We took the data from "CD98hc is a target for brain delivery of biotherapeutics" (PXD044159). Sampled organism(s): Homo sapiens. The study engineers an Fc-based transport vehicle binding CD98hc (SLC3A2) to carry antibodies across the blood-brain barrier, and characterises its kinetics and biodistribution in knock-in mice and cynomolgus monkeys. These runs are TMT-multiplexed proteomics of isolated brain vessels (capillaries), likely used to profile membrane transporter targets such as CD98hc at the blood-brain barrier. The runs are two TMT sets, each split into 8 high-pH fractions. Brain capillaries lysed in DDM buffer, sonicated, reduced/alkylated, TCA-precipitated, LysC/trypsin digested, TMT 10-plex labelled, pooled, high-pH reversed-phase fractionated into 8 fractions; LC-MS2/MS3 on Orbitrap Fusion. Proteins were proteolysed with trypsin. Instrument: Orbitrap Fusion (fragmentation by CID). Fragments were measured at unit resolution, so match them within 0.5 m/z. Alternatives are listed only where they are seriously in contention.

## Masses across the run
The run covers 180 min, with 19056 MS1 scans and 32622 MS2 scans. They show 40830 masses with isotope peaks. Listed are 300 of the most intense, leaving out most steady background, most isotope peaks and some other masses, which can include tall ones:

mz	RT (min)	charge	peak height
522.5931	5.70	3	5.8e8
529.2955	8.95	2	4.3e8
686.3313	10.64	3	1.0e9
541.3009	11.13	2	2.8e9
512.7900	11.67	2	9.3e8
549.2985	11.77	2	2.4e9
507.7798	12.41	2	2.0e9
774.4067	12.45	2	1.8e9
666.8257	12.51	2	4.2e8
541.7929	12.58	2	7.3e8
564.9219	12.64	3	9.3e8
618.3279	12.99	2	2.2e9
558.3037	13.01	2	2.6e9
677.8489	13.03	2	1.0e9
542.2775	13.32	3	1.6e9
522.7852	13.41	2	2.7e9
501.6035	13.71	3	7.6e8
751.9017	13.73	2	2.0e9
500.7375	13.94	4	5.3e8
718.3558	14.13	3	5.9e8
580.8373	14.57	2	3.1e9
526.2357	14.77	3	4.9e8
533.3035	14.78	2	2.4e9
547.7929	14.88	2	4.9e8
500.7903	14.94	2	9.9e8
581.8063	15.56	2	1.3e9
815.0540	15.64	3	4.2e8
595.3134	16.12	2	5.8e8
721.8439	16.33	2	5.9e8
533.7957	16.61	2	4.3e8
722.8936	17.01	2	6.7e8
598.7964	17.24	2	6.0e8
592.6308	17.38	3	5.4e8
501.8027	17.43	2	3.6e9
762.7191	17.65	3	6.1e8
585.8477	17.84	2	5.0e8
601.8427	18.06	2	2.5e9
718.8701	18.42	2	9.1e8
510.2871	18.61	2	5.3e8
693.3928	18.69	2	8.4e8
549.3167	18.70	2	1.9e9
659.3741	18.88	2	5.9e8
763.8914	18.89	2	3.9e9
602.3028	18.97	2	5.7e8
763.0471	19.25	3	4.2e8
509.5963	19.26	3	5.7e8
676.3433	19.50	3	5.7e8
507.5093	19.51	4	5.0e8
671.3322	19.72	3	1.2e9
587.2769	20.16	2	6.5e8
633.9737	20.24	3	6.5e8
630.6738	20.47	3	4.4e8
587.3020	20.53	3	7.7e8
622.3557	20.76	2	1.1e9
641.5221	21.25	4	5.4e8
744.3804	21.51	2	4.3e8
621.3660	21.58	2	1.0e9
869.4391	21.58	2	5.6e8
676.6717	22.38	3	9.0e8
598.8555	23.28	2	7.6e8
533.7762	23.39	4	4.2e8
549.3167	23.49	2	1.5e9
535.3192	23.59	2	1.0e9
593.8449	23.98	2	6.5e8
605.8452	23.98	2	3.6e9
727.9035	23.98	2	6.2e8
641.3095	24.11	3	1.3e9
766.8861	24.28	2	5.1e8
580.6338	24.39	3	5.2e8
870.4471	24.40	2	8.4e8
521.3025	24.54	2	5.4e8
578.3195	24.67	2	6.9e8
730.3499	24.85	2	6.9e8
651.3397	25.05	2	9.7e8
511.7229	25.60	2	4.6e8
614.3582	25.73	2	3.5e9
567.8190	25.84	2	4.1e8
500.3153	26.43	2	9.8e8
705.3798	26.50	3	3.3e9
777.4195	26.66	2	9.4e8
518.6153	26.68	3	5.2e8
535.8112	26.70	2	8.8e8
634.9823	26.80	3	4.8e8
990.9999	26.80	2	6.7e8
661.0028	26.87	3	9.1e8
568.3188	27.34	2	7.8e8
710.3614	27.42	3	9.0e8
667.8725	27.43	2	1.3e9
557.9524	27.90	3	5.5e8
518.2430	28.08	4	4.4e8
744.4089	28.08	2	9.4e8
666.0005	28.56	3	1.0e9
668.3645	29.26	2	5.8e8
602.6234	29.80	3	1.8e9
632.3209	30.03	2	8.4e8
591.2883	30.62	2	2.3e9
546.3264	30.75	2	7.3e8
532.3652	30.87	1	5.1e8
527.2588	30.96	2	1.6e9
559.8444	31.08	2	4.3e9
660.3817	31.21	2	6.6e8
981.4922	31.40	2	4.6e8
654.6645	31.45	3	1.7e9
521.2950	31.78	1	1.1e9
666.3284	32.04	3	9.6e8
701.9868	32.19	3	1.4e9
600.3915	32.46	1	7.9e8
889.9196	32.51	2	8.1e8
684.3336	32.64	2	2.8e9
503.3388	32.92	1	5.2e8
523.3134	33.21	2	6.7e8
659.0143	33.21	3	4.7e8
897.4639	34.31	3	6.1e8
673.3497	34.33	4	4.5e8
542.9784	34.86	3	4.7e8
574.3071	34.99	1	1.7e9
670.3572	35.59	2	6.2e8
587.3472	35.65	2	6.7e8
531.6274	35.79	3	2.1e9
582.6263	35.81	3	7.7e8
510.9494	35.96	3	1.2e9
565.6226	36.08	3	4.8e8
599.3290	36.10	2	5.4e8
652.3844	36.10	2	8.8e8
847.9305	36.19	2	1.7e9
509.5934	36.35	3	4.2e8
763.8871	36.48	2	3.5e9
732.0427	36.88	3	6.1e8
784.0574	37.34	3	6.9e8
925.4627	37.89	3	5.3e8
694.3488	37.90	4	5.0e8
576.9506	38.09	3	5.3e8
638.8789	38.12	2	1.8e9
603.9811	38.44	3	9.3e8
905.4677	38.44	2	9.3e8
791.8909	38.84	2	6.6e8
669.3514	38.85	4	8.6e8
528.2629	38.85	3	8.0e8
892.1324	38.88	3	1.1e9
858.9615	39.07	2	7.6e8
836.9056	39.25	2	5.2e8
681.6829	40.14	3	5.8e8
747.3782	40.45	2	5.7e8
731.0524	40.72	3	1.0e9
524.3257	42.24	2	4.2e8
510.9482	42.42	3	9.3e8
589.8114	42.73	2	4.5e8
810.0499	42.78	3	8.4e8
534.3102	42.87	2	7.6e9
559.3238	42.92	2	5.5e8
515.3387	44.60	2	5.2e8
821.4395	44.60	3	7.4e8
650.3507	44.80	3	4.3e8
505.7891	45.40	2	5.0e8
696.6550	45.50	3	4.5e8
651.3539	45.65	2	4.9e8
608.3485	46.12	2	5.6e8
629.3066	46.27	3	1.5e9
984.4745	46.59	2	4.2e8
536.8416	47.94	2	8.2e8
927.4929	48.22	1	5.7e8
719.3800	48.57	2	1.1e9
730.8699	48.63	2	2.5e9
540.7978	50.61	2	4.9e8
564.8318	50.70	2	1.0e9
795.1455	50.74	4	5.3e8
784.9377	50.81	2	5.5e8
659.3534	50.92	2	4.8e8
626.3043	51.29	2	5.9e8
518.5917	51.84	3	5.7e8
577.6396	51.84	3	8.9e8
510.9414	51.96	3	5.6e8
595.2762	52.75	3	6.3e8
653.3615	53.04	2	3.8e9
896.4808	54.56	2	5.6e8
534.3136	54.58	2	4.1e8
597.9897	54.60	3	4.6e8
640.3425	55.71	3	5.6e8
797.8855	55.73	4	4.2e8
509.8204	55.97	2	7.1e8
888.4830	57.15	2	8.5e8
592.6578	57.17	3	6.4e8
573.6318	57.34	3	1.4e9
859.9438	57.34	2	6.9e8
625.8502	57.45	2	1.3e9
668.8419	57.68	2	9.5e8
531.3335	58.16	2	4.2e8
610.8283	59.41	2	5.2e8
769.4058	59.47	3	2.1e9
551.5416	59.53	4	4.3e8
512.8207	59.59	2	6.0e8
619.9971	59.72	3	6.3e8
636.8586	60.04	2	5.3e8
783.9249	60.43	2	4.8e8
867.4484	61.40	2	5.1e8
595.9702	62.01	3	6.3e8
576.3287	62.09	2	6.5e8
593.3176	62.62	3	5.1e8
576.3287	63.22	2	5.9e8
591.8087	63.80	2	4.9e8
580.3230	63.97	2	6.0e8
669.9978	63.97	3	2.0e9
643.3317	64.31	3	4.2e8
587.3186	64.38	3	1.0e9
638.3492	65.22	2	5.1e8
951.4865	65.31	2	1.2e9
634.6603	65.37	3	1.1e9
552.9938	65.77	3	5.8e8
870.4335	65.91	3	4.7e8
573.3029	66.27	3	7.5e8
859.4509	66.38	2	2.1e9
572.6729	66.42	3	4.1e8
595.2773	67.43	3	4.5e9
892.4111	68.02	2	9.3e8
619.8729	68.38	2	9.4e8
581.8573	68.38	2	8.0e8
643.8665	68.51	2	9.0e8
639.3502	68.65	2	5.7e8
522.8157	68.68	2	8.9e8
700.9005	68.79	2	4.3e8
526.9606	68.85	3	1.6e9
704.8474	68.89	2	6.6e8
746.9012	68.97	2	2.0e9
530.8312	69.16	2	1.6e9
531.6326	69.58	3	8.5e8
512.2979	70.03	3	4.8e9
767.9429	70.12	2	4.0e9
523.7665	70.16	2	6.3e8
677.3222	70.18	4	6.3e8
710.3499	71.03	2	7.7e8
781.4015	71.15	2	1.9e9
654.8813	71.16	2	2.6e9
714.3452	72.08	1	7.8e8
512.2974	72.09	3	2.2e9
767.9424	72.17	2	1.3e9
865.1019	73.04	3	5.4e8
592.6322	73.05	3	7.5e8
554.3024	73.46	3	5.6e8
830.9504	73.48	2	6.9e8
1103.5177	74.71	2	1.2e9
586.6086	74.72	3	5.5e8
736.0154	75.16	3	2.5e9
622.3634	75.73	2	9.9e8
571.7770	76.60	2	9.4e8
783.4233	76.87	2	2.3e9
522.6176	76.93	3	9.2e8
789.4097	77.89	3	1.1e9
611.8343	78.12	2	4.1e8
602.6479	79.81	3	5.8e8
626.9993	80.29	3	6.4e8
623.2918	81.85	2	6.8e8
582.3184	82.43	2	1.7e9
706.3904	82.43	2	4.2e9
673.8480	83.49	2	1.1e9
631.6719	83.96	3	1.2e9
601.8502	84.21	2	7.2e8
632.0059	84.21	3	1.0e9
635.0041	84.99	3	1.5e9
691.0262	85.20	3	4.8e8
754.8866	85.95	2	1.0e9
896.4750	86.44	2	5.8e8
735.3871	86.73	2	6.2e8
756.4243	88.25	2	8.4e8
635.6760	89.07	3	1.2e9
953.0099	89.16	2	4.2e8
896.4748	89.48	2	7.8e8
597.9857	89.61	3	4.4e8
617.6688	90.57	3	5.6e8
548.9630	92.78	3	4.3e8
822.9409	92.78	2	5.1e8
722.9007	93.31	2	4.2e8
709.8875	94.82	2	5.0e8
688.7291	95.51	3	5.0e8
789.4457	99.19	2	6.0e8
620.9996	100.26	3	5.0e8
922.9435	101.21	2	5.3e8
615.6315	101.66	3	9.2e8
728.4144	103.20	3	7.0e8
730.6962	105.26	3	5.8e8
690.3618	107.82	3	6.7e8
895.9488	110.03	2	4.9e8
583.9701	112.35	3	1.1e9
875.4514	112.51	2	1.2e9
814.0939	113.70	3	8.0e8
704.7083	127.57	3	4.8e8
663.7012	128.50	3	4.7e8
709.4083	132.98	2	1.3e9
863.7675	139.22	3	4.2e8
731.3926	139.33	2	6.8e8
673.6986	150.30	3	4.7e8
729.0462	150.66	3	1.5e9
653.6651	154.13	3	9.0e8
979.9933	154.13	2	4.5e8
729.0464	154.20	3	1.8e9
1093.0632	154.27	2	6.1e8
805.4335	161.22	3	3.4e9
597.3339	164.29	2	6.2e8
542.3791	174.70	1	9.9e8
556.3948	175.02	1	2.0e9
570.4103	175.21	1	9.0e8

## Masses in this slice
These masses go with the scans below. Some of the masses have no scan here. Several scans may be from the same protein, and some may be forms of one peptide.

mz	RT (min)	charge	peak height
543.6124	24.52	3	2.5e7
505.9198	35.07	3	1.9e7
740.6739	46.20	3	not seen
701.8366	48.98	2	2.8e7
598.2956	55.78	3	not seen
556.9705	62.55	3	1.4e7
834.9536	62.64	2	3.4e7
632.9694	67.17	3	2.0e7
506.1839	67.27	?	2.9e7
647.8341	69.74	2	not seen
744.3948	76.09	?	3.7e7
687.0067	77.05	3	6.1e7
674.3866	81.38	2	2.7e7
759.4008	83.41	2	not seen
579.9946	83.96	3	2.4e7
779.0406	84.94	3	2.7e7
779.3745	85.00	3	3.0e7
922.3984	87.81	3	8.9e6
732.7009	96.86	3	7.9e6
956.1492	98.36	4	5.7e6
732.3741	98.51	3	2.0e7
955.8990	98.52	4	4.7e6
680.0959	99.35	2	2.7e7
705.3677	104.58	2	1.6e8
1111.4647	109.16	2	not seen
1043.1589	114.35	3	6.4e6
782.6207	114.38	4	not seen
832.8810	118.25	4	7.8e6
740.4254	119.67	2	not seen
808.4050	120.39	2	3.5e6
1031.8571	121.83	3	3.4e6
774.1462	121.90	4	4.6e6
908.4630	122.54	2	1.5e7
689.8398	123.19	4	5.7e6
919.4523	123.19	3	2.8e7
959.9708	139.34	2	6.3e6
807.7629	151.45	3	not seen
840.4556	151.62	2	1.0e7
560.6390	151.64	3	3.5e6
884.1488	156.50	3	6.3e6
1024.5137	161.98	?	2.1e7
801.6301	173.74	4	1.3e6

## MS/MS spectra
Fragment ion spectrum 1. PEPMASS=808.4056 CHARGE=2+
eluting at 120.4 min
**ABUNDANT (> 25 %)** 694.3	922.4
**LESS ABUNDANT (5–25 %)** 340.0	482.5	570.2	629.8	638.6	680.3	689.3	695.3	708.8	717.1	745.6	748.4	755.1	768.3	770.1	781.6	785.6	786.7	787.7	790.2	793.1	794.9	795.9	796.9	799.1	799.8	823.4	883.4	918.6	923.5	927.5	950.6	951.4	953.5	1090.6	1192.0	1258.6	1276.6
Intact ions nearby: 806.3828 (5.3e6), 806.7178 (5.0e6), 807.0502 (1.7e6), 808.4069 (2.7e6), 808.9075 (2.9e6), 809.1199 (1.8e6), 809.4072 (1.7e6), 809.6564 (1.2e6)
Ions assigned: 340.0 y3; 922.4 y9; 823.4 b5; 1090.6 b8; 1276.6 b10; 1258.6 b10-H2O; 694.3 y7 or b4; 799.1 precursor-H2O++; 923.5 y9 isotope
Matches: {"[+229.1629]-YSDVEVPASVTGY": "70%", "anything else": "30%"}

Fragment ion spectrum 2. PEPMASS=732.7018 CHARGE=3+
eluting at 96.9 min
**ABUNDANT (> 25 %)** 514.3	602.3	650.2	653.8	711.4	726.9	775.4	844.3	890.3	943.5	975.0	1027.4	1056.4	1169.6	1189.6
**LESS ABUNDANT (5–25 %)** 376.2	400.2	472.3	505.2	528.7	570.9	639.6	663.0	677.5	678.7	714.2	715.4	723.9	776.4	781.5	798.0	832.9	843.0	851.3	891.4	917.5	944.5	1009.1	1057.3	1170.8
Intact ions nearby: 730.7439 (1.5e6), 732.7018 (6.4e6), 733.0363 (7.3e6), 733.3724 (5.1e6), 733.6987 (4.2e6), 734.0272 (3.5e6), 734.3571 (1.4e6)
Ions assigned: 400.2 y4; 890.3 y9; 1027.4 y10; 514.3 y10++; 798.0 y15++; 602.3 b3; 844.3 b5; 943.5 b6; 1056.4 b7; 1169.6 b8; 653.8 b9++; 711.4 b10++; 505.2 y10-H2O++; 570.9 y11++ or y16+++; 775.4 y8 or b12++; 726.9 precursor-H2O+++; 891.4 y9 isotope; 944.5 b6 isotope; 1057.3 b7 isotope; 1170.8 b8 isotope
Matches: {"[+229.1629]-EQDLEVILHN[+0.9840]GAC[+57.0215]SPGAR": "98%"}

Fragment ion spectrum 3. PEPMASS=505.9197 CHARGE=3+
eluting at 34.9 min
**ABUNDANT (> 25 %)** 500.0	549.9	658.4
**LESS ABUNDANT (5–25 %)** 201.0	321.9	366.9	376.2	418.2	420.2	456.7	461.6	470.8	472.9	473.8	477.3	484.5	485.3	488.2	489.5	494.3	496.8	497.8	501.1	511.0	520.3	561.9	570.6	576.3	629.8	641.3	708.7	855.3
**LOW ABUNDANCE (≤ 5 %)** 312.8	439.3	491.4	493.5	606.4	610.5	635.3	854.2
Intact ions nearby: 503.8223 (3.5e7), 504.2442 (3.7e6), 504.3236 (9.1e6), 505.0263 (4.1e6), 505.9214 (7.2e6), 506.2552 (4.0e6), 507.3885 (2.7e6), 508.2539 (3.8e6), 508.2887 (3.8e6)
Ions assigned: 376.2 y1; 549.9 y7++; 629.8 y8++; 658.4 y9++; 708.7 y10++; 472.9 y10+++; 201.0 b2; 418.2 b4; 570.6 b10++; 500.0 precursor-H2O+++
Matches: {"VTGC[+57.0215]PPFDEHK[+229.1629]": "99%"}

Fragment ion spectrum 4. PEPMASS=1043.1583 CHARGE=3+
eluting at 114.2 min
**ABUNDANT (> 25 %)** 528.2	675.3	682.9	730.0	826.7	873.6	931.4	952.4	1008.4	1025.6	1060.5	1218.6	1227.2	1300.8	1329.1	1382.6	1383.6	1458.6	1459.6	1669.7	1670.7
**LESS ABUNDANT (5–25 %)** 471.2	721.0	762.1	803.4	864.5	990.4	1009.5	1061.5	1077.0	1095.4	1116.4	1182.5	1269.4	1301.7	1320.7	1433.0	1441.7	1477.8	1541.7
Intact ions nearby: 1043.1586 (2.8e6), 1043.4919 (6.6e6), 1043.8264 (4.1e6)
Ions assigned: 471.2 y5; 528.2 y6; 675.3 y7; 803.4 y8; 931.4 y9; 1060.5 y10; 1458.6 y14; 730.0 y14++; 873.6 y17++; 1008.4 b8; 1095.4 b9; 1182.5 b10; 1382.6 b12; 1669.7 b15; 1227.2 b22++; 1300.8 b23++; 1329.1 b24++; 1441.7 b27++; 721.0 y14-H2O++; 864.5 y17-H2O++; 990.4 b8-H2O; 762.1 b14-H2O++; 1025.6 b19-H2O++; 1218.6 b22-H2O++ or b22-NH3++; 1009.5 b8 isotope; 1061.5 y10 isotope; 1383.6 b12 isotope; 1459.6 y14 isotope
Matches: {"[+229.1629]-GESFDSGVSSSIGTEPDSVEQQFGPGAAR": "90%"}

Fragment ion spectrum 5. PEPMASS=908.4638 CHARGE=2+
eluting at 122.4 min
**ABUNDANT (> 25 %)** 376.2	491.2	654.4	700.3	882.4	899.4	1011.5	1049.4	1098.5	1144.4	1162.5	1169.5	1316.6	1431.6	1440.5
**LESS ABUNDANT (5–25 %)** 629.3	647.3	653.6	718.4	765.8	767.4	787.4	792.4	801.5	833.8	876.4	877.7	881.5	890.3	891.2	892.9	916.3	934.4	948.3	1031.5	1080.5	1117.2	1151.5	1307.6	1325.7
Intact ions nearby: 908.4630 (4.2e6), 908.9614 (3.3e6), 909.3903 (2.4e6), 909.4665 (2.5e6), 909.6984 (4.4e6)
Ions assigned: 376.2 y1; 491.2 y2; 654.4 y3; 767.4 y4; 882.4 y5; 1011.5 y6; 1098.5 y7; 1169.5 y8; 1316.6 y9; 1431.6 y10; 765.8 y11++; 801.5 y12++; 647.3 b6; 718.4 b7; 934.4 b9; 1049.4 b10; 1162.5 b11; 1325.7 b12; 1440.5 b13; 1080.5 y7-H2O; 1151.5 y8-H2O; 792.4 y12-H2O++; 629.3 b6-H2O; 700.3 b7-H2O; 787.4 b8-H2O; 916.3 b9-H2O; 1031.5 b10-H2O; 1144.4 b11-H2O; 1307.6 b12-H2O; 899.4 precursor-H2O++
Matches: {"TIAVDFASEDIYDK[+229.1629]": "99%"}

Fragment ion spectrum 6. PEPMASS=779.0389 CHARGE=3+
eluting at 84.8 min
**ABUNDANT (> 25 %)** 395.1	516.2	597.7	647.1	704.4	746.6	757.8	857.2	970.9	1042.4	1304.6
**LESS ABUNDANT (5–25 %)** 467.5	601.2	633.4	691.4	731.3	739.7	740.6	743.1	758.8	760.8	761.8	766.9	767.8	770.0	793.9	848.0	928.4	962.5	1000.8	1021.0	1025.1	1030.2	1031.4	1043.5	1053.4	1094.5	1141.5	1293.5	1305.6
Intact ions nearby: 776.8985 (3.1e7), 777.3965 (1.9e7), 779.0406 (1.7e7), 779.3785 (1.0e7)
Ions assigned: 395.1 y3; 928.4 y8; 1042.4 y9; 1141.5 y10; 1304.6 y11; 760.8 y13++; 1031.4 b7; 516.2 b7++; 597.7 b8++; 1293.5 b9; 647.1 b9++; 704.4 b10++; 739.7 b11++; 970.9 b15++; 848.0 b13-H2O++; 731.3 b11-NH3++ or b11-H2O++; 857.2 b13++ or y7; 1043.5 y9 isotope; 1305.6 y11 isotope
Matches: {"[+229.1629]-RGEENTDYVNASFIDGYR": "90%"}

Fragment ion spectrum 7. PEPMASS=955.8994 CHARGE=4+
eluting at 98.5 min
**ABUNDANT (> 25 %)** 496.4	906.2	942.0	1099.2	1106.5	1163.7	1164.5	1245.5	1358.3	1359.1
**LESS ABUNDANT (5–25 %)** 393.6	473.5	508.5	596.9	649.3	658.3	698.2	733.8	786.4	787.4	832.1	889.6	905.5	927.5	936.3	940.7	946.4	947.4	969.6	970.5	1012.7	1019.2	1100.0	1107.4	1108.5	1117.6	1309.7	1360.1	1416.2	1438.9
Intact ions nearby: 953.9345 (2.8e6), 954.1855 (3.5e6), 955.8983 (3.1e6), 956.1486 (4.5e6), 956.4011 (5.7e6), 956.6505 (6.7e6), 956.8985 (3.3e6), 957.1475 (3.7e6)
Ions assigned: 698.2 y5; 496.4 y8++; 733.8 y12++; 832.1 y14++; 889.6 y15++; 969.6 y16++; 1019.2 y17++; 1099.2 y18++; 1163.7 y19++; 1309.7 y21++; 1358.3 y22++; 906.2 y22+++; 1012.7 y24+++; 658.3 b4; 786.4 b5; 946.4 b6; 1106.5 b7; 787.4 b5 isotope; 1107.4 b7 isotope
Matches: {"[+229.1629]-QNADQC[+57.0215]C[+57.0215]PEYEC[+57.0215]VC[+57.0215]DPVSC[+57.0215]DLPPVPHC[+57.0215]ER": "99%"}

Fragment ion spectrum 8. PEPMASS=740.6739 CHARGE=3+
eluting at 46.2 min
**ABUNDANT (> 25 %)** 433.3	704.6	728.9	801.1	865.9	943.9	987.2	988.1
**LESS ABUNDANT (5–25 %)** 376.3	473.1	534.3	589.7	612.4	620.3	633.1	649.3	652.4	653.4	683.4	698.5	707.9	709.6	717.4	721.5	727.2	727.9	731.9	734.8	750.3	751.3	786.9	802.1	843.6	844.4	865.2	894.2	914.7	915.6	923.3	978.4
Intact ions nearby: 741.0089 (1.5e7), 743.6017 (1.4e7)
Ions assigned: 376.3 y1; 433.3 y2; 534.3 y3; 649.3 y4; 750.3 y5; 589.7 y9++; 801.1 y13++; 865.9 y14++; 987.2 y17++; 620.3 b6; 894.2 b17++; 473.1 b5-H2O; 734.8 precursor-H2O+++
Matches: {"SC[+57.0215]SGVEFSTSGHAYTDTGK[+229.1629]": "99%"}

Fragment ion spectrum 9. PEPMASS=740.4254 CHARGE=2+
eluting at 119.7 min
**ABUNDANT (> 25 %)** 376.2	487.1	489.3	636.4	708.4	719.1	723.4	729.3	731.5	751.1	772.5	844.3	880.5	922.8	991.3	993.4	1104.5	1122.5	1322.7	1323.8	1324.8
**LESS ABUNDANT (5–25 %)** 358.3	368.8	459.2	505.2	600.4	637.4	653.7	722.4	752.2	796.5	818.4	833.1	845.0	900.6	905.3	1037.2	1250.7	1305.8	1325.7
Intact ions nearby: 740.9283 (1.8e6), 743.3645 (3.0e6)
Ions assigned: 376.2 y1; 489.3 y2; 636.4 y3; 880.5 y5; 993.4 y6; 1122.5 y7; 487.1 b2; 600.4 b3; 729.3 b4; 844.3 b5; 991.3 b6; 1104.5 b7; 459.2 a2; 358.3 b1 or y1-H2O; 731.5 precursor-H2O++; 637.4 y3 isotope
Matches: {"[+229.1629]-QELEDFIK[+229.1629]": "99%"}

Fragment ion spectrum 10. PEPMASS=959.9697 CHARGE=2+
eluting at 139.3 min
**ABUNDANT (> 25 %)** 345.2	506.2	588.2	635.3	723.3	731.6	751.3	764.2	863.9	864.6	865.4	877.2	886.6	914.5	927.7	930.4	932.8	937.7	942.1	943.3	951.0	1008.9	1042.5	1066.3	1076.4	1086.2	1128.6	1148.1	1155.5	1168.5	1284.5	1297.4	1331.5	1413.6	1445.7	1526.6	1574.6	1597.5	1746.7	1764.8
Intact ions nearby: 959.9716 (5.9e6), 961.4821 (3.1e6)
Ions assigned: 506.2 y4; 635.3 y5; 764.2 y6; 877.2 y7; 1168.5 y9; 1331.5 y10; 1445.7 y11; 1574.6 y12; 345.2 b1; 588.2 b3; 751.3 b4; 914.5 b5; 1042.5 b6; 1155.5 b7; 1284.5 b8; 1413.6 b9; 1526.6 b10; 1597.5 b11; 723.3 y11++ or a4; 951.0 precursor-H2O++
Matches: {"[+229.1629]-DENYYQLEELAFR": "99%"}

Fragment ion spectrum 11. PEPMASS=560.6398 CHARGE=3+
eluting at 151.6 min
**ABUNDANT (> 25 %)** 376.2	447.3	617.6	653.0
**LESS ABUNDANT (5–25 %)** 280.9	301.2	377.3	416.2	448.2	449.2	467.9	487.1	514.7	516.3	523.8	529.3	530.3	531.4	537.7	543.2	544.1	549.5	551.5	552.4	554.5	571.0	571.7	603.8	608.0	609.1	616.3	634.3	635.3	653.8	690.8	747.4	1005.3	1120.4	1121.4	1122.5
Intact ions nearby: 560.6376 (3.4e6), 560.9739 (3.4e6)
Ions assigned: 376.2 y1; 447.3 y2; 280.9 y3++; 523.8 y7++; 690.8 y10++; 301.2 b3; 634.3 b6; 747.4 b7; 1120.4 b10; 617.6 b11++; 653.0 b12++; 514.7 y7-H2O++; 608.0 y9-H2O++; 616.3 b6-H2O; 487.1 b9-H2O++; 377.3 y1 isotope
Matches: {"NSVFSVLDEEIAK[+229.1629]": "98%"}

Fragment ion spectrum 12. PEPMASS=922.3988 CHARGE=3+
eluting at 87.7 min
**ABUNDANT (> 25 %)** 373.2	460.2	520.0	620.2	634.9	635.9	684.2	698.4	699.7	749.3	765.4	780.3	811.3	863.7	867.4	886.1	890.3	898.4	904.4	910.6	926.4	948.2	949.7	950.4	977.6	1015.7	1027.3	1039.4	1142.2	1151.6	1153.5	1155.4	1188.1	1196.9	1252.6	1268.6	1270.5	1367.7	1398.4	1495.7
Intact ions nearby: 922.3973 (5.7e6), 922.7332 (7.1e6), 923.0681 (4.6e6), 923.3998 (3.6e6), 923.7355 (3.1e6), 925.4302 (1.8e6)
Ions assigned: 373.2 y3; 460.2 y4; 620.2 y5; 780.3 y6; 867.4 y7; 1027.3 y8; 1155.4 y9; 1270.5 y10; 1398.4 y11; 699.7 y11++; 749.3 y12++; 863.7 y14++; 698.4 b4; 811.3 b5; 926.4 b6; 1039.4 b7; 1268.6 b9; 1367.7 b10; 684.2 b10++; 1495.7 b11; 949.7 b14++; 1196.9 b18++; 1188.1 b18-H2O++; 898.4 a6; 1153.5 b8 or b17++
Matches: {"[+229.1629]-AM[+15.9949]YSIDINDVQDQC[+57.0215]SC[+57.0215]C[+57.0215]SPTR": "99%"}

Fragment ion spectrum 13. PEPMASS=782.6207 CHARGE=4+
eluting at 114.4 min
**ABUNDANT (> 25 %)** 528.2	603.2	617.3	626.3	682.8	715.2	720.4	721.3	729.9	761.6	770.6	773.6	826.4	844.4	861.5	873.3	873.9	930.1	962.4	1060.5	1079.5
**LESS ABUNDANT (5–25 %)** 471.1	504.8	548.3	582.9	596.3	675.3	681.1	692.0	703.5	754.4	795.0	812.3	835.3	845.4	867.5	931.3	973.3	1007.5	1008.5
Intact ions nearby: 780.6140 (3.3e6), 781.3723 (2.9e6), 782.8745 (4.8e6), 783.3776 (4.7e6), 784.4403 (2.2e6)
Same neutral mass as scan 4, in a different charge state and at about the same time. Shared peaks include scan 4's b8, y5, y6, y7, y14++ and y17++.
Ions assigned: 471.1 y5; 528.2 y6; 675.3 y7; 729.9 y14++; 873.3 y17++; 930.1 y18++; 973.3 y19++; 1008.5 b8; 770.6 b14++; 835.3 b15++; 826.4 b15-H2O++; 1060.5 y10 or y21++
Matches: {"[+229.1629]-GESFDSGVSSSIGTEPDSVEQQFGPGAAR": "90%"}

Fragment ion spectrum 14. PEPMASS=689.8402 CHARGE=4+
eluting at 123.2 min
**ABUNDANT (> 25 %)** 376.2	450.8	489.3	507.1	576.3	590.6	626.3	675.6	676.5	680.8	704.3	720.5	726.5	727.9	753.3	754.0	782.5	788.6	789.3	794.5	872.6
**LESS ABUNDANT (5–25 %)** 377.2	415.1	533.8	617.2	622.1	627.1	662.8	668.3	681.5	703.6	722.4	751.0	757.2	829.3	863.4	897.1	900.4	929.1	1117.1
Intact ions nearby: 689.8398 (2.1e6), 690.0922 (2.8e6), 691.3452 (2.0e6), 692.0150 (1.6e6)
Ions assigned: 376.2 y1; 489.3 y2; 576.3 y3; 533.8 y7++; 675.6 y10++; 757.2 y11++; 872.6 y13++; 929.1 y14++; 829.3 b6; 900.4 b7; 622.1 b10++; 704.3 b11++; 753.3 b12++; 789.3 b13++; 863.4 y13-H2O++; 626.3 b4-H2O or y9++; 377.2 y1 isotope
Matches: {"[+229.1629]-EDLGGQALDDYVANTDNC[+57.0215]SLK[+229.1629]": "99%"}

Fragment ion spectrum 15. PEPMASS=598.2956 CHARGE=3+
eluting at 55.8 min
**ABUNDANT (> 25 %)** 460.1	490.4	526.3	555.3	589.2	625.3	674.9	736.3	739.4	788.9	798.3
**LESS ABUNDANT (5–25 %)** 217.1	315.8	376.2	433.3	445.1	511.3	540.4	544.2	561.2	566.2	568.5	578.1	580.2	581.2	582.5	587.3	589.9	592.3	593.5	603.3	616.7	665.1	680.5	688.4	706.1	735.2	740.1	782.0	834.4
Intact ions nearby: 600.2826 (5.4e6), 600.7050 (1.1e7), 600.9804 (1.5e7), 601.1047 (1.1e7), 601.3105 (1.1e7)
Ions assigned: 376.2 y1; 433.3 y2; 561.2 y3; 511.3 y6++; 625.3 y8++; 674.9 y9++; 739.4 y10++; 788.9 y11++; 445.1 b4; 544.2 b5; 217.1 b2 or y2++; 526.3 y11+++ or b5-H2O; 592.3 precursor-H2O+++
Matches: {"SEVEVDIHYC[+57.0215]QGK[+229.1629]": "99%"}

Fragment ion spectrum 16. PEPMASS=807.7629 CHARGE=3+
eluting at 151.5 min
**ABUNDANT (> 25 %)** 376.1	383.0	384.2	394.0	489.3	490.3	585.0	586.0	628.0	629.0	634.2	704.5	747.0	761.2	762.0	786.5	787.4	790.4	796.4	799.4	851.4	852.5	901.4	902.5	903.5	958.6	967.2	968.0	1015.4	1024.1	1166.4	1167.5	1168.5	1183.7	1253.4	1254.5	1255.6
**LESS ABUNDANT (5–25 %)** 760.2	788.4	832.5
Ions assigned: 376.1 y1; 489.3 y2; 786.5 y5; 901.4 y6; 1166.4 b10; 1253.4 b11; 704.5 b13++; 761.2 b14++; 967.2 b18++; 490.3 y2 isotope; 902.5 y6 isotope; 1167.5 b10 isotope
Matches: {"DTQDIVHDLESPGIDPSIIK[+229.1629]": "85%", "anything else": "15%"}

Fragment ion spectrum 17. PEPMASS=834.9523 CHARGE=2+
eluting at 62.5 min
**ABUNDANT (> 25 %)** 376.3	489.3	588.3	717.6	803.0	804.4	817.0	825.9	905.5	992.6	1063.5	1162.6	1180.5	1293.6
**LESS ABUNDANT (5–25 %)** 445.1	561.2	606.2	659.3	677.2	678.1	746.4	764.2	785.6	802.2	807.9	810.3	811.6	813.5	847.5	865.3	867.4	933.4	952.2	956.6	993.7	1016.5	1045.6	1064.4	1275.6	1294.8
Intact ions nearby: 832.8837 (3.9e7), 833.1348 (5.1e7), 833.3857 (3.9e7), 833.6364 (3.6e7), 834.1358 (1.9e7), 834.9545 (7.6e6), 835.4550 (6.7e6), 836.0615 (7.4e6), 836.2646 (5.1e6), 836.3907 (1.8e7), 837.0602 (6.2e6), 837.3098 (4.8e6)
Ions assigned: 376.3 y1; 489.3 y2; 588.3 y3; 804.4 y5; 905.5 y6; 992.6 y7; 1063.5 y8; 1162.6 y9; 606.2 b6; 677.2 b7; 764.2 b8; 865.3 b9; 1180.5 b12; 1293.6 b13; 1045.6 y8-H2O; 659.3 b7-H2O; 1275.6 b13-H2O; 717.6 y4 or y12++; 825.9 precursor-H2O++; 678.1 b7 isotope; 993.7 y7 isotope; 1064.4 y8 isotope; 1294.8 b13 isotope
Matches: {"YAGSQVASTSEVLK[+229.1629]": "99%"}

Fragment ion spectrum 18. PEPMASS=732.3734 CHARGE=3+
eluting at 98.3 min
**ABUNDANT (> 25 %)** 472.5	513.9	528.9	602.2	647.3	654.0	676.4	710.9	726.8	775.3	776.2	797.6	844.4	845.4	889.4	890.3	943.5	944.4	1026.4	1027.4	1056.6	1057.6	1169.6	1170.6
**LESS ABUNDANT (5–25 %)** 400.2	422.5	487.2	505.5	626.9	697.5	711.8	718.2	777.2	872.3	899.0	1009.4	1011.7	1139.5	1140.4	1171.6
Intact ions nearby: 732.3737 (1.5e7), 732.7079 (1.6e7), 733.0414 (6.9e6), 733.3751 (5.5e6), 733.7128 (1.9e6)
Against scan 2, this peptide measures about 0.99 Da lighter. The peaks in common include scan 2's b5, b6, b7, b8, b9++, y4, y10++ and y15++.
Ions assigned: 400.2 y4; 647.3 y6; 718.2 y7; 775.3 y8; 889.4 y9; 1026.4 y10; 513.9 y10++; 1139.5 y11; 626.9 y12++; 676.4 y13++; 797.6 y15++; 602.2 b3; 844.4 b5; 943.5 b6; 1056.6 b7; 1169.6 b8; 654.0 b9++; 710.9 b10++; 1009.4 y10-NH3; 487.2 y5 or b2; 776.2 y8 isotope; 845.4 b5 isotope; 890.3 y9 isotope; 944.4 b6 isotope; 1027.4 y10 isotope; 1057.6 b7 isotope; 1140.4 y11 isotope
Matches: {"[+229.1629]-EQDLEVILHNGAC[+57.0215]SPGAR": "99%"}

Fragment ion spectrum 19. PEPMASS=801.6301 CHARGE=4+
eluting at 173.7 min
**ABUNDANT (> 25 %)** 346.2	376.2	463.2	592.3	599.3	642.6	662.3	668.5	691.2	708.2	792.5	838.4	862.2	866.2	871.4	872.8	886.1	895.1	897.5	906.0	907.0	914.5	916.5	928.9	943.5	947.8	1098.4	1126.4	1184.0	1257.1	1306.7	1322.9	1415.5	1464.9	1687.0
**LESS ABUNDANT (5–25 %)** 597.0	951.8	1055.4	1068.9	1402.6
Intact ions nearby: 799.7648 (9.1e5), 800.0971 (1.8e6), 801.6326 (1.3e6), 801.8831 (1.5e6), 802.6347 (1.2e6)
Ions assigned: 376.2 y1; 463.2 y2; 592.3 y3; 691.2 y4; 346.2 y4++; 838.4 y5; 895.1 y15++; 642.6 b11++; 1415.5 b12; 708.2 b12++; 792.5 b14++; 906.0 b16++; 1055.4 b19++; 1126.4 b21++; 1184.0 b22++; 1257.1 b23++; 1306.7 b24++; 897.5 b16-H2O++; 951.8 y16-NH3++ or y16-H2O++
Matches: {"SHC[+57.0215]IAEVENDEMPADLPSLAADFVESK[+229.1629]": "90%"}

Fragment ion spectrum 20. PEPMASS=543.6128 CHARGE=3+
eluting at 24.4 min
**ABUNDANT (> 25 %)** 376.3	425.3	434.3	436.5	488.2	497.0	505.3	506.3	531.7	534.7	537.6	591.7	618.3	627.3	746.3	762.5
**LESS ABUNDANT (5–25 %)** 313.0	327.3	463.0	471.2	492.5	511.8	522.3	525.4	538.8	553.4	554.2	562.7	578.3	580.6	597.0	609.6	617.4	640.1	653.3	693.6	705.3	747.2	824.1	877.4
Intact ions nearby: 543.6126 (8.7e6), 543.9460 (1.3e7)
Ions assigned: 376.3 y1; 505.3 y2; 618.3 y3; 705.3 y4; 762.5 y5; 877.4 y6; 746.3 y11++; 653.3 b5; 327.3 b5++; 434.3 b7++; 562.7 b10++; 627.3 b11++; 425.3 b7-H2O++; 463.0 b8++ or y10-H2O+++; 488.2 y2-NH3 or a4; 537.6 precursor-H2O+++
Matches: {"HSQYHVDGSLEK[+229.1629]": "99%"}

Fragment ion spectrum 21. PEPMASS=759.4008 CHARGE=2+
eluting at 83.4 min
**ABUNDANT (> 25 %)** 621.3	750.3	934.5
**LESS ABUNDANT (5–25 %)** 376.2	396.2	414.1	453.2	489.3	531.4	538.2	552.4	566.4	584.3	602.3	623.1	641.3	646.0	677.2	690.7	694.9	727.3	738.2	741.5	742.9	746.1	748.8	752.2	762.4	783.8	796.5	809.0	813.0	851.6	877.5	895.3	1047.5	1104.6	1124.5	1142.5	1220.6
Ions assigned: 376.2 y1; 489.3 y2; 602.3 y3; 762.4 y4; 877.5 y5; 934.5 y6; 1047.5 y7; 1104.6 y8; 621.3 y9++; 694.9 y10++; 414.1 b3; 584.3 b5; 641.3 b6; 1142.5 b10; 396.2 b3-H2O; 453.2 b4-H2O; 566.4 b5-H2O; 1124.5 b10-H2O; 750.3 precursor-H2O++
Matches: {"EFHGLGDC[+57.0215]IIK[+229.1629]": "99%"}

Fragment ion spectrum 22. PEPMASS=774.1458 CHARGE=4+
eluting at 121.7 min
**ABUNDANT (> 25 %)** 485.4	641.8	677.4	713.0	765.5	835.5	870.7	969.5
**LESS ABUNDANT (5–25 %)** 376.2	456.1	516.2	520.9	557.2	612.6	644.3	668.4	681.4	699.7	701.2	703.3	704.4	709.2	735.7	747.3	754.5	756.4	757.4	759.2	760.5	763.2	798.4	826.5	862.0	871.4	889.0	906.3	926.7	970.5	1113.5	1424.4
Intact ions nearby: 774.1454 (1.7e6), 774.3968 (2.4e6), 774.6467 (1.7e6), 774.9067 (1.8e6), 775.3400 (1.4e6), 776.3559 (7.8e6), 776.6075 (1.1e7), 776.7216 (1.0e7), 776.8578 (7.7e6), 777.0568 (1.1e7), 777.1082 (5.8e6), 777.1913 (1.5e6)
Ions assigned: 516.2 y4; 644.3 y6; 757.4 y7; 969.5 y9; 485.4 y9++; 1113.5 y11; 835.5 y16++; 870.7 y17++; 906.3 y18++; 798.4 b6; 520.9 b8++; 641.8 b10++; 677.4 b11++; 713.0 b12++; 826.5 y16-H2O++; 862.0 y17-H2O++
Matches: {"[+229.1629]-ALQAGQLENQAAPDDTQGSPDLGAVELR": "90%"}

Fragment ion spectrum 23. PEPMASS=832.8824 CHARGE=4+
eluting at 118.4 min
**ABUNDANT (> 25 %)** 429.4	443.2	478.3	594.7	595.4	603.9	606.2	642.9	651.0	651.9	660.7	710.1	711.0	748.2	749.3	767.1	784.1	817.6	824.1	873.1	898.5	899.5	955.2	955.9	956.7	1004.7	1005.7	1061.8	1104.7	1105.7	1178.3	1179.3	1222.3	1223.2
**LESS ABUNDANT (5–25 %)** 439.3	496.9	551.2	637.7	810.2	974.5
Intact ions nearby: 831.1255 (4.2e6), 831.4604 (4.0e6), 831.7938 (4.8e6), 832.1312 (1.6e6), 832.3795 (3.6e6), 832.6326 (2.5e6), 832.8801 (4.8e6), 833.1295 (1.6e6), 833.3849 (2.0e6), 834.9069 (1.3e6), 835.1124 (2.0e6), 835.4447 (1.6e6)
Ions assigned: 606.2 y5; 439.3 y7++; 496.9 y8++; 898.5 y15++; 955.2 y16++; 1004.7 y17++; 1104.7 y19++; 748.2 b4; 443.2 b5++; 603.9 b8++; 710.1 b10++; 974.5 y8-H2O; 1178.3 y20++ or y10
Matches: {"[+229.1629]-DC[+57.0215]QDHSFSIVIETVQC[+57.0215]ADDRDAVC[+57.0215]TR at M+2": "90%"}

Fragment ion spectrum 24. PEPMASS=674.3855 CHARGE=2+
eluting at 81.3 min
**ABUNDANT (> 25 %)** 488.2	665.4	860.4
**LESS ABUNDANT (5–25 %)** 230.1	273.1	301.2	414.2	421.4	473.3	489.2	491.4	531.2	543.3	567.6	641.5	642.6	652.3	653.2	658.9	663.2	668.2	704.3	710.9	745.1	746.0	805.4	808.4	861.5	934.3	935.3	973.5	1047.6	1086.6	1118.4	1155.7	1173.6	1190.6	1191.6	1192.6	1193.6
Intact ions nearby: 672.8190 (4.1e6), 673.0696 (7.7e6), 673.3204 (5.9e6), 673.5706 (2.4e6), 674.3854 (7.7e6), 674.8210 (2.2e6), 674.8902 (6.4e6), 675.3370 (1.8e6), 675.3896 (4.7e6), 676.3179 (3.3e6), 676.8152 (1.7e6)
Ions assigned: 488.2 y4; 704.3 y6; 805.4 y7; 934.3 y8; 1047.6 y9; 301.2 b1; 414.2 b2; 543.3 b3; 860.4 b6; 973.5 b7; 1086.6 b8; 1173.6 b9; 1155.7 b9-H2O; 273.1 a1; 665.4 precursor-H2O++; 489.2 y4 isotope; 861.5 b6 isotope; 935.3 y8 isotope
Matches: {"[+229.1629]-AIETTDIISR": "99%"}

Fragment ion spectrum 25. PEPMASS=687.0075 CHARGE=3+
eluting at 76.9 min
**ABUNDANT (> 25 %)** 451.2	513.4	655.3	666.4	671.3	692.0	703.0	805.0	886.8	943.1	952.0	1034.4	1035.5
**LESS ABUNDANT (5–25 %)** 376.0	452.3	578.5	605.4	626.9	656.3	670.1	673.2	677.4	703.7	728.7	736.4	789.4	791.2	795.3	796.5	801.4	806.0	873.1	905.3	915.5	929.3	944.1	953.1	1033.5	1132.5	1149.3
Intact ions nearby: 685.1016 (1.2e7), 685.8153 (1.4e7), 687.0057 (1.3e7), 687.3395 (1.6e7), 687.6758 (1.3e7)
Ions assigned: 451.2 y3; 677.4 y5; 791.2 y6; 905.3 y7; 1034.4 y8; 1149.3 y9; 703.0 y11++; 655.3 b3; 513.4 b6++; 692.0 b9++; 805.0 b11++; 886.8 b12++; 943.1 b13++; 656.3 b3 isotope; 1035.5 y8 isotope
Matches: {"[+229.1629]-YFDRVDENNPEYLR": "99%"}

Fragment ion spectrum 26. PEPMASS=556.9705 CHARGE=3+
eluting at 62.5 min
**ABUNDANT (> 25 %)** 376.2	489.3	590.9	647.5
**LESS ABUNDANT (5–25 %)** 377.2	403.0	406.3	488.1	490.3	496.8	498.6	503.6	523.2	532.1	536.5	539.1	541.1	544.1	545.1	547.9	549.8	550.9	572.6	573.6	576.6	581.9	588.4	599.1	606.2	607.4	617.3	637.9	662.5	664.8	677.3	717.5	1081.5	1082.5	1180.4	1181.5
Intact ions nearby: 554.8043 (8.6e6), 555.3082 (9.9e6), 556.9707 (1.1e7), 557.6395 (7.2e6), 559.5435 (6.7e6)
Same neutral mass as scan 17, in a different charge state and at about the same time. Shared peaks include that scan's b6, b7, b12, y1, y2 and y3.
Ions assigned: 376.2 y1; 489.3 y2; 588.4 y3; 717.5 y4; 403.0 y5++; 496.8 y7++; 606.2 b6; 677.3 b7; 1081.5 b11; 541.1 b11++; 1180.4 b12; 590.9 b12++; 647.5 b13++; 532.1 y8++ or b11-H2O++; 550.9 precursor-H2O+++; 377.2 y1 isotope; 490.3 y2 isotope; 1082.5 b11 isotope; 1181.5 b12 isotope
Matches: {"YAGSQVASTSEVLK[+229.1629]": "99%"}

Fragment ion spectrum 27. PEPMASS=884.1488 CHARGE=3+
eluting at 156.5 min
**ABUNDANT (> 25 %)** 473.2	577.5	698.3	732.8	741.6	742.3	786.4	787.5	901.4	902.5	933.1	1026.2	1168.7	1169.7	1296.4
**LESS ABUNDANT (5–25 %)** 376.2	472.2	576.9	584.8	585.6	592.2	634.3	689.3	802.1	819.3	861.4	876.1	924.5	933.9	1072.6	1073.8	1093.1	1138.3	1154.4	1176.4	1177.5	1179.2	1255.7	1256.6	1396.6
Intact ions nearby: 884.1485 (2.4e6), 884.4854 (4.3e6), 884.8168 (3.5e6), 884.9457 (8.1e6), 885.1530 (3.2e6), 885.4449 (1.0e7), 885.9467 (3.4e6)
Compared with scan 16, the neutral mass is about 229.16 Da heavier. Shared peaks include scan 16's y1 and y5. Shifted by that mass, divided by the ion's charge: that scan's b13++ to 819.3.
Ions assigned: 376.2 y1; 786.4 y5; 1168.7 y9; 584.8 y9++; 1255.7 y10; 689.3 b4; 577.5 b8++; 634.3 b9++; 698.3 b10++; 742.3 b11++; 819.3 b13++; 933.1 b15++; 1138.3 b19++; 472.2 y2-NH3; 732.8 b11-H2O++; 1072.6 b18-H2O++; 901.4 b6 or y6; 787.5 y5 isotope; 1169.7 y9 isotope; 1256.6 y10 isotope
Matches: {"[+229.1629]-DTQDIVHDLESPGIDPSIIK[+229.1629]": "99%"}

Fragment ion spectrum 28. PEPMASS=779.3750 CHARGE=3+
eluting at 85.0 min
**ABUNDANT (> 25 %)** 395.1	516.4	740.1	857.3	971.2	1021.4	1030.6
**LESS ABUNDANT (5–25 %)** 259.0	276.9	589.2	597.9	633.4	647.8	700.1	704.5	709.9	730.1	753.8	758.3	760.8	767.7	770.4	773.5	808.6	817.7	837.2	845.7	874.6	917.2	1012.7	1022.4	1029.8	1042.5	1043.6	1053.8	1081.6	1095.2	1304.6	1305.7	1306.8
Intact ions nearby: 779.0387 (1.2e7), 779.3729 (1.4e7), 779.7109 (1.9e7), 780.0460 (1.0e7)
Ions assigned: 395.1 y3; 770.4 y6; 857.3 y7; 1042.5 y9; 1304.6 y11; 760.8 y13++; 817.7 y14++; 516.4 b7++; 597.9 b8++; 647.8 b9++; 704.5 b10++; 740.1 b11++; 971.2 b15++; 1305.7 y11 isotope
Matches: {"[+229.1629]-RGEENTDYVNASFIDGYR at M+1": "80%", "[+229.1629]-RGEEN[+0.9840]TDYVNASFIDGYR": "10%", "anything else": "10%"}
The 1 Da shift has two readings: isotope or deamidation.

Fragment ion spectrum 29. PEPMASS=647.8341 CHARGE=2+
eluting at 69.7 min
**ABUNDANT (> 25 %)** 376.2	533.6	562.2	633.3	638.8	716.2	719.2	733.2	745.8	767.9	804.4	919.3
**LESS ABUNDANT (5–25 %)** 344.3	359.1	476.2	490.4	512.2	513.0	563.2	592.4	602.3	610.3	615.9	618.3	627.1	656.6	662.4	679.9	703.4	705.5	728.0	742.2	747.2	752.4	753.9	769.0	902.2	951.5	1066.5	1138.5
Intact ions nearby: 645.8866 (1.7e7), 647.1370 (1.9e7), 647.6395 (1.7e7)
Ions assigned: 376.2 y1; 562.2 y2; 633.3 y3; 804.4 y5; 951.5 y6; 476.2 y6++; 1066.5 y7; 733.2 b7; 919.3 b8; 359.1 y1-NH3; 716.2 b7-NH3; 902.2 b8-NH3; 638.8 precursor-H2O++; 563.2 y2 isotope
Matches: {"VEDFGNAWK[+229.1629]": "99%"}

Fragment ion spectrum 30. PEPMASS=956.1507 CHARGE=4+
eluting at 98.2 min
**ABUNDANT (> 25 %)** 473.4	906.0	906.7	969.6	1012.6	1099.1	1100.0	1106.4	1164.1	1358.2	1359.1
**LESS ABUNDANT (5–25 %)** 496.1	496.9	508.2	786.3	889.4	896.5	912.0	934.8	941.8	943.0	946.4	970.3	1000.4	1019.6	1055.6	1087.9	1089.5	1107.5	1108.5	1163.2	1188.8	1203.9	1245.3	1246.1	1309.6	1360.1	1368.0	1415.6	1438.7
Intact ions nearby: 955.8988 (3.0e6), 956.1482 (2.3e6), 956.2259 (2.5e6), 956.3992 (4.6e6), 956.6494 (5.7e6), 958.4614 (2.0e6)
Ions assigned: 889.4 y15++; 969.6 y16++; 1099.1 y18++; 1245.3 y20++; 1309.6 y21++; 1358.2 y22++; 906.0 y22+++; 1012.6 y24+++; 786.3 b5; 946.4 b6; 1106.4 b7; 1415.6 b21++; 1107.5 b7 isotope
Matches: {"[+229.1629]-QNADQC[+57.0215]C[+57.0215]PEYEC[+57.0215]VC[+57.0215]DPVSC[+57.0215]DLPPVPHC[+57.0215]ER at M+1": "90%"}

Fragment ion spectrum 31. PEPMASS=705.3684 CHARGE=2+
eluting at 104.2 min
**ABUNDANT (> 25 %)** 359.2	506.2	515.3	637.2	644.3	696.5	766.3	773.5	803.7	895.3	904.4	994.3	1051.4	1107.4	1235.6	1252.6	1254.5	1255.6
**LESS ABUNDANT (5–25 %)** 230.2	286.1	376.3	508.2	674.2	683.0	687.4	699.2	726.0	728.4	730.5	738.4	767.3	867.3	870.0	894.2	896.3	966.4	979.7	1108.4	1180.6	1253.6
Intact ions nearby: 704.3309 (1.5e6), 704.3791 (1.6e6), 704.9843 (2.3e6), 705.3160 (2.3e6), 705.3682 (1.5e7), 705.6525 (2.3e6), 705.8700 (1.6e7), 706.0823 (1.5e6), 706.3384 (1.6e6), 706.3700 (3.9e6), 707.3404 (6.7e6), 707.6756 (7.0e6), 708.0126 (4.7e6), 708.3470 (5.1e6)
Ions assigned: 515.3 y4; 644.3 y5; 773.5 y6; 904.4 y7; 1051.4 y8; 359.2 b1; 506.2 b2; 637.2 b3; 766.3 b4; 895.3 b5; 994.3 b6; 1107.4 b7; 1235.6 b8; 286.1 y2-NH3; 966.4 a6; 696.5 precursor-H2O++; 767.3 b4 isotope; 896.3 b5 isotope; 1108.4 b7 isotope
Matches: {"[+229.1629]-EFMEEVIQR": "99%"}

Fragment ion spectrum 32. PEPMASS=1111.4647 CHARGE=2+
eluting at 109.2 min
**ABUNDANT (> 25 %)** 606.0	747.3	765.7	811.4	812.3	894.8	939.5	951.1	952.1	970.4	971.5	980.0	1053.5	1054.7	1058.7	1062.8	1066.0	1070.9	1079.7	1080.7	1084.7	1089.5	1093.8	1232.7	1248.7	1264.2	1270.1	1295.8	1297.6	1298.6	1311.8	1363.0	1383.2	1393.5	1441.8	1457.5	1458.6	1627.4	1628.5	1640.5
Ions assigned: 811.4 y6; 939.5 y8; 1053.5 y9; 1297.6 y11; 1457.5 y12; 1627.4 y14; 951.1 y16++; 1640.5 b15; 747.3 b7-H2O
Matches: {"TYGLC[+57.0215]GIC[+57.0215]DENGANDFM[+15.9949]LR": "99%"}

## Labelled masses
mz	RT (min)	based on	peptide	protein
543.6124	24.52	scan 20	HSQYHVDGSLEK[+229.1629]	PGAM5
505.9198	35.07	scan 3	VTGC[+57.0215]PPFDEHK[+229.1629]	VWF
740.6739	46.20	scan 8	SC[+57.0215]SGVEFSTSGHAYTDTGK[+229.1629]	VDAC3
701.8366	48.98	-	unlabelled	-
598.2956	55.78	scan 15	SEVEVDIHYC[+57.0215]QGK[+229.1629]	VWF
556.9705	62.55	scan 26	YAGSQVASTSEVLK[+229.1629]	VWF
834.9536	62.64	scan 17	YAGSQVASTSEVLK[+229.1629]	VWF
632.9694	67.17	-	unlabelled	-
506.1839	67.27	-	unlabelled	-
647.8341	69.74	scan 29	VEDFGNAWK[+229.1629]	VWF
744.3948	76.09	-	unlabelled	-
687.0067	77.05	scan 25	[+229.1629]-YFDRVDENNPEYLR	ADD1
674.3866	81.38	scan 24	[+229.1629]-AIETTDIISR	PGAM5
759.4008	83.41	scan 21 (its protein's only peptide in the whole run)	EFHGLGDC[+57.0215]IIK[+229.1629]	SLC25A4 (rests on one peptide)
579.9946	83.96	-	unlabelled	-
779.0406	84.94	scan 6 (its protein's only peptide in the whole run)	[+229.1629]-RGEENTDYVNASFIDGYR	PTPRA (rests on one peptide)
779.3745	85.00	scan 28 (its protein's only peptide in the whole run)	[+229.1629]-RGEENTDYVNASFIDGYR at M+1 (uncertain)	PTPRA (rests on one peptide)
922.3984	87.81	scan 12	[+229.1629]-AM[+15.9949]YSIDINDVQDQC[+57.0215]SC[+57.0215]C[+57.0215]SPTR	VWF
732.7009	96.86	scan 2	[+229.1629]-EQDLEVILHN[+0.9840]GAC[+57.0215]SPGAR	VWF
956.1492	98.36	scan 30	[+229.1629]-QNADQC[+57.0215]C[+57.0215]PEYEC[+57.0215]VC[+57.0215]DPVSC[+57.0215]DLPPVPHC[+57.0215]ER at M+1	VWF
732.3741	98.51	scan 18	[+229.1629]-EQDLEVILHNGAC[+57.0215]SPGAR	VWF
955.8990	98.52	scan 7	[+229.1629]-QNADQC[+57.0215]C[+57.0215]PEYEC[+57.0215]VC[+57.0215]DPVSC[+57.0215]DLPPVPHC[+57.0215]ER	VWF
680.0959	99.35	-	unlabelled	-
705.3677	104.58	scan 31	[+229.1629]-EFMEEVIQR	VWF
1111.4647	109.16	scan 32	TYGLC[+57.0215]GIC[+57.0215]DENGANDFM[+15.9949]LR	VWF
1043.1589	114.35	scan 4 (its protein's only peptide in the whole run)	[+229.1629]-GESFDSGVSSSIGTEPDSVEQQFGPGAAR	ZBTB20 (rests on one peptide)
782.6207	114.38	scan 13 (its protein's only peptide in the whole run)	[+229.1629]-GESFDSGVSSSIGTEPDSVEQQFGPGAAR	ZBTB20 (rests on one peptide)
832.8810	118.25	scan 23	[+229.1629]-DC[+57.0215]QDHSFSIVIETVQC[+57.0215]ADDRDAVC[+57.0215]TR at M+2	VWF
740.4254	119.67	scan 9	[+229.1629]-QELEDFIK[+229.1629]	RABEP1
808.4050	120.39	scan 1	[+229.1629]-YSDVEVPASVTGY (uncertain)	ADD1, if the peptide is right
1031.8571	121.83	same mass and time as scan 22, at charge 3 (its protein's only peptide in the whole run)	[+229.1629]-ALQAGQLENQAAPDDTQGSPDLGAVELR	PKN1 (rests on one peptide)
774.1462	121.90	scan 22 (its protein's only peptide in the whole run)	[+229.1629]-ALQAGQLENQAAPDDTQGSPDLGAVELR	PKN1 (rests on one peptide)
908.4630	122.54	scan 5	TIAVDFASEDIYDK[+229.1629]	HSD17B12
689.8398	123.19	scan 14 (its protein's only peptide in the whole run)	[+229.1629]-EDLGGQALDDYVANTDNC[+57.0215]SLK[+229.1629]	GIMAP5 (rests on one peptide)
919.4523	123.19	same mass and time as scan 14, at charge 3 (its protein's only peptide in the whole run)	[+229.1629]-EDLGGQALDDYVANTDNC[+57.0215]SLK[+229.1629]	GIMAP5 (rests on one peptide)
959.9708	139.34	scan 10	[+229.1629]-DENYYQLEELAFR	MACF1
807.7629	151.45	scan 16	DTQDIVHDLESPGIDPSIIK[+229.1629]	MACF1
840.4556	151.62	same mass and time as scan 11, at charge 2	NSVFSVLDEEIAK[+229.1629]	MACF1
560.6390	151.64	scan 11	NSVFSVLDEEIAK[+229.1629]	MACF1
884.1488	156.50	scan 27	[+229.1629]-DTQDIVHDLESPGIDPSIIK[+229.1629]	MACF1
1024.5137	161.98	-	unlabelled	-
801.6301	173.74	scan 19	SHC[+57.0215]IAEVENDEMPADLPSLAADFVESK[+229.1629]	ALB

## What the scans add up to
- Scans 2, 3, 7, 12, 15, 17, 18, 23, 26, 29, 30, 31 and 32: 10 peptides of von Willebrand factor (VWF, P04275). These scans cover residues 417-442, 546-554, 1349-1362, 1519-1527, 1981-1998, 2081-2099, 2314-2342, 2690-2700, 2741-2753 and 2758-2778 of its 2813 residues.
- Scans 10, 11, 16 and 27: 3 peptides of Microtubule-actin cross-linking factor 1, isoforms 1/2/3/4/5 (MACF1, Q9UPN3). These scans cover residues 496-508, 1211-1223 and 6022-6041 of its 7388 residues.
- Scans 20 and 24: 2 peptides of Serine/threonine-protein phosphatase PGAM5, mitochondrial (PGAM5, Q96HS1). These scans cover residues 105-116 and 153-162 of its 289 residues.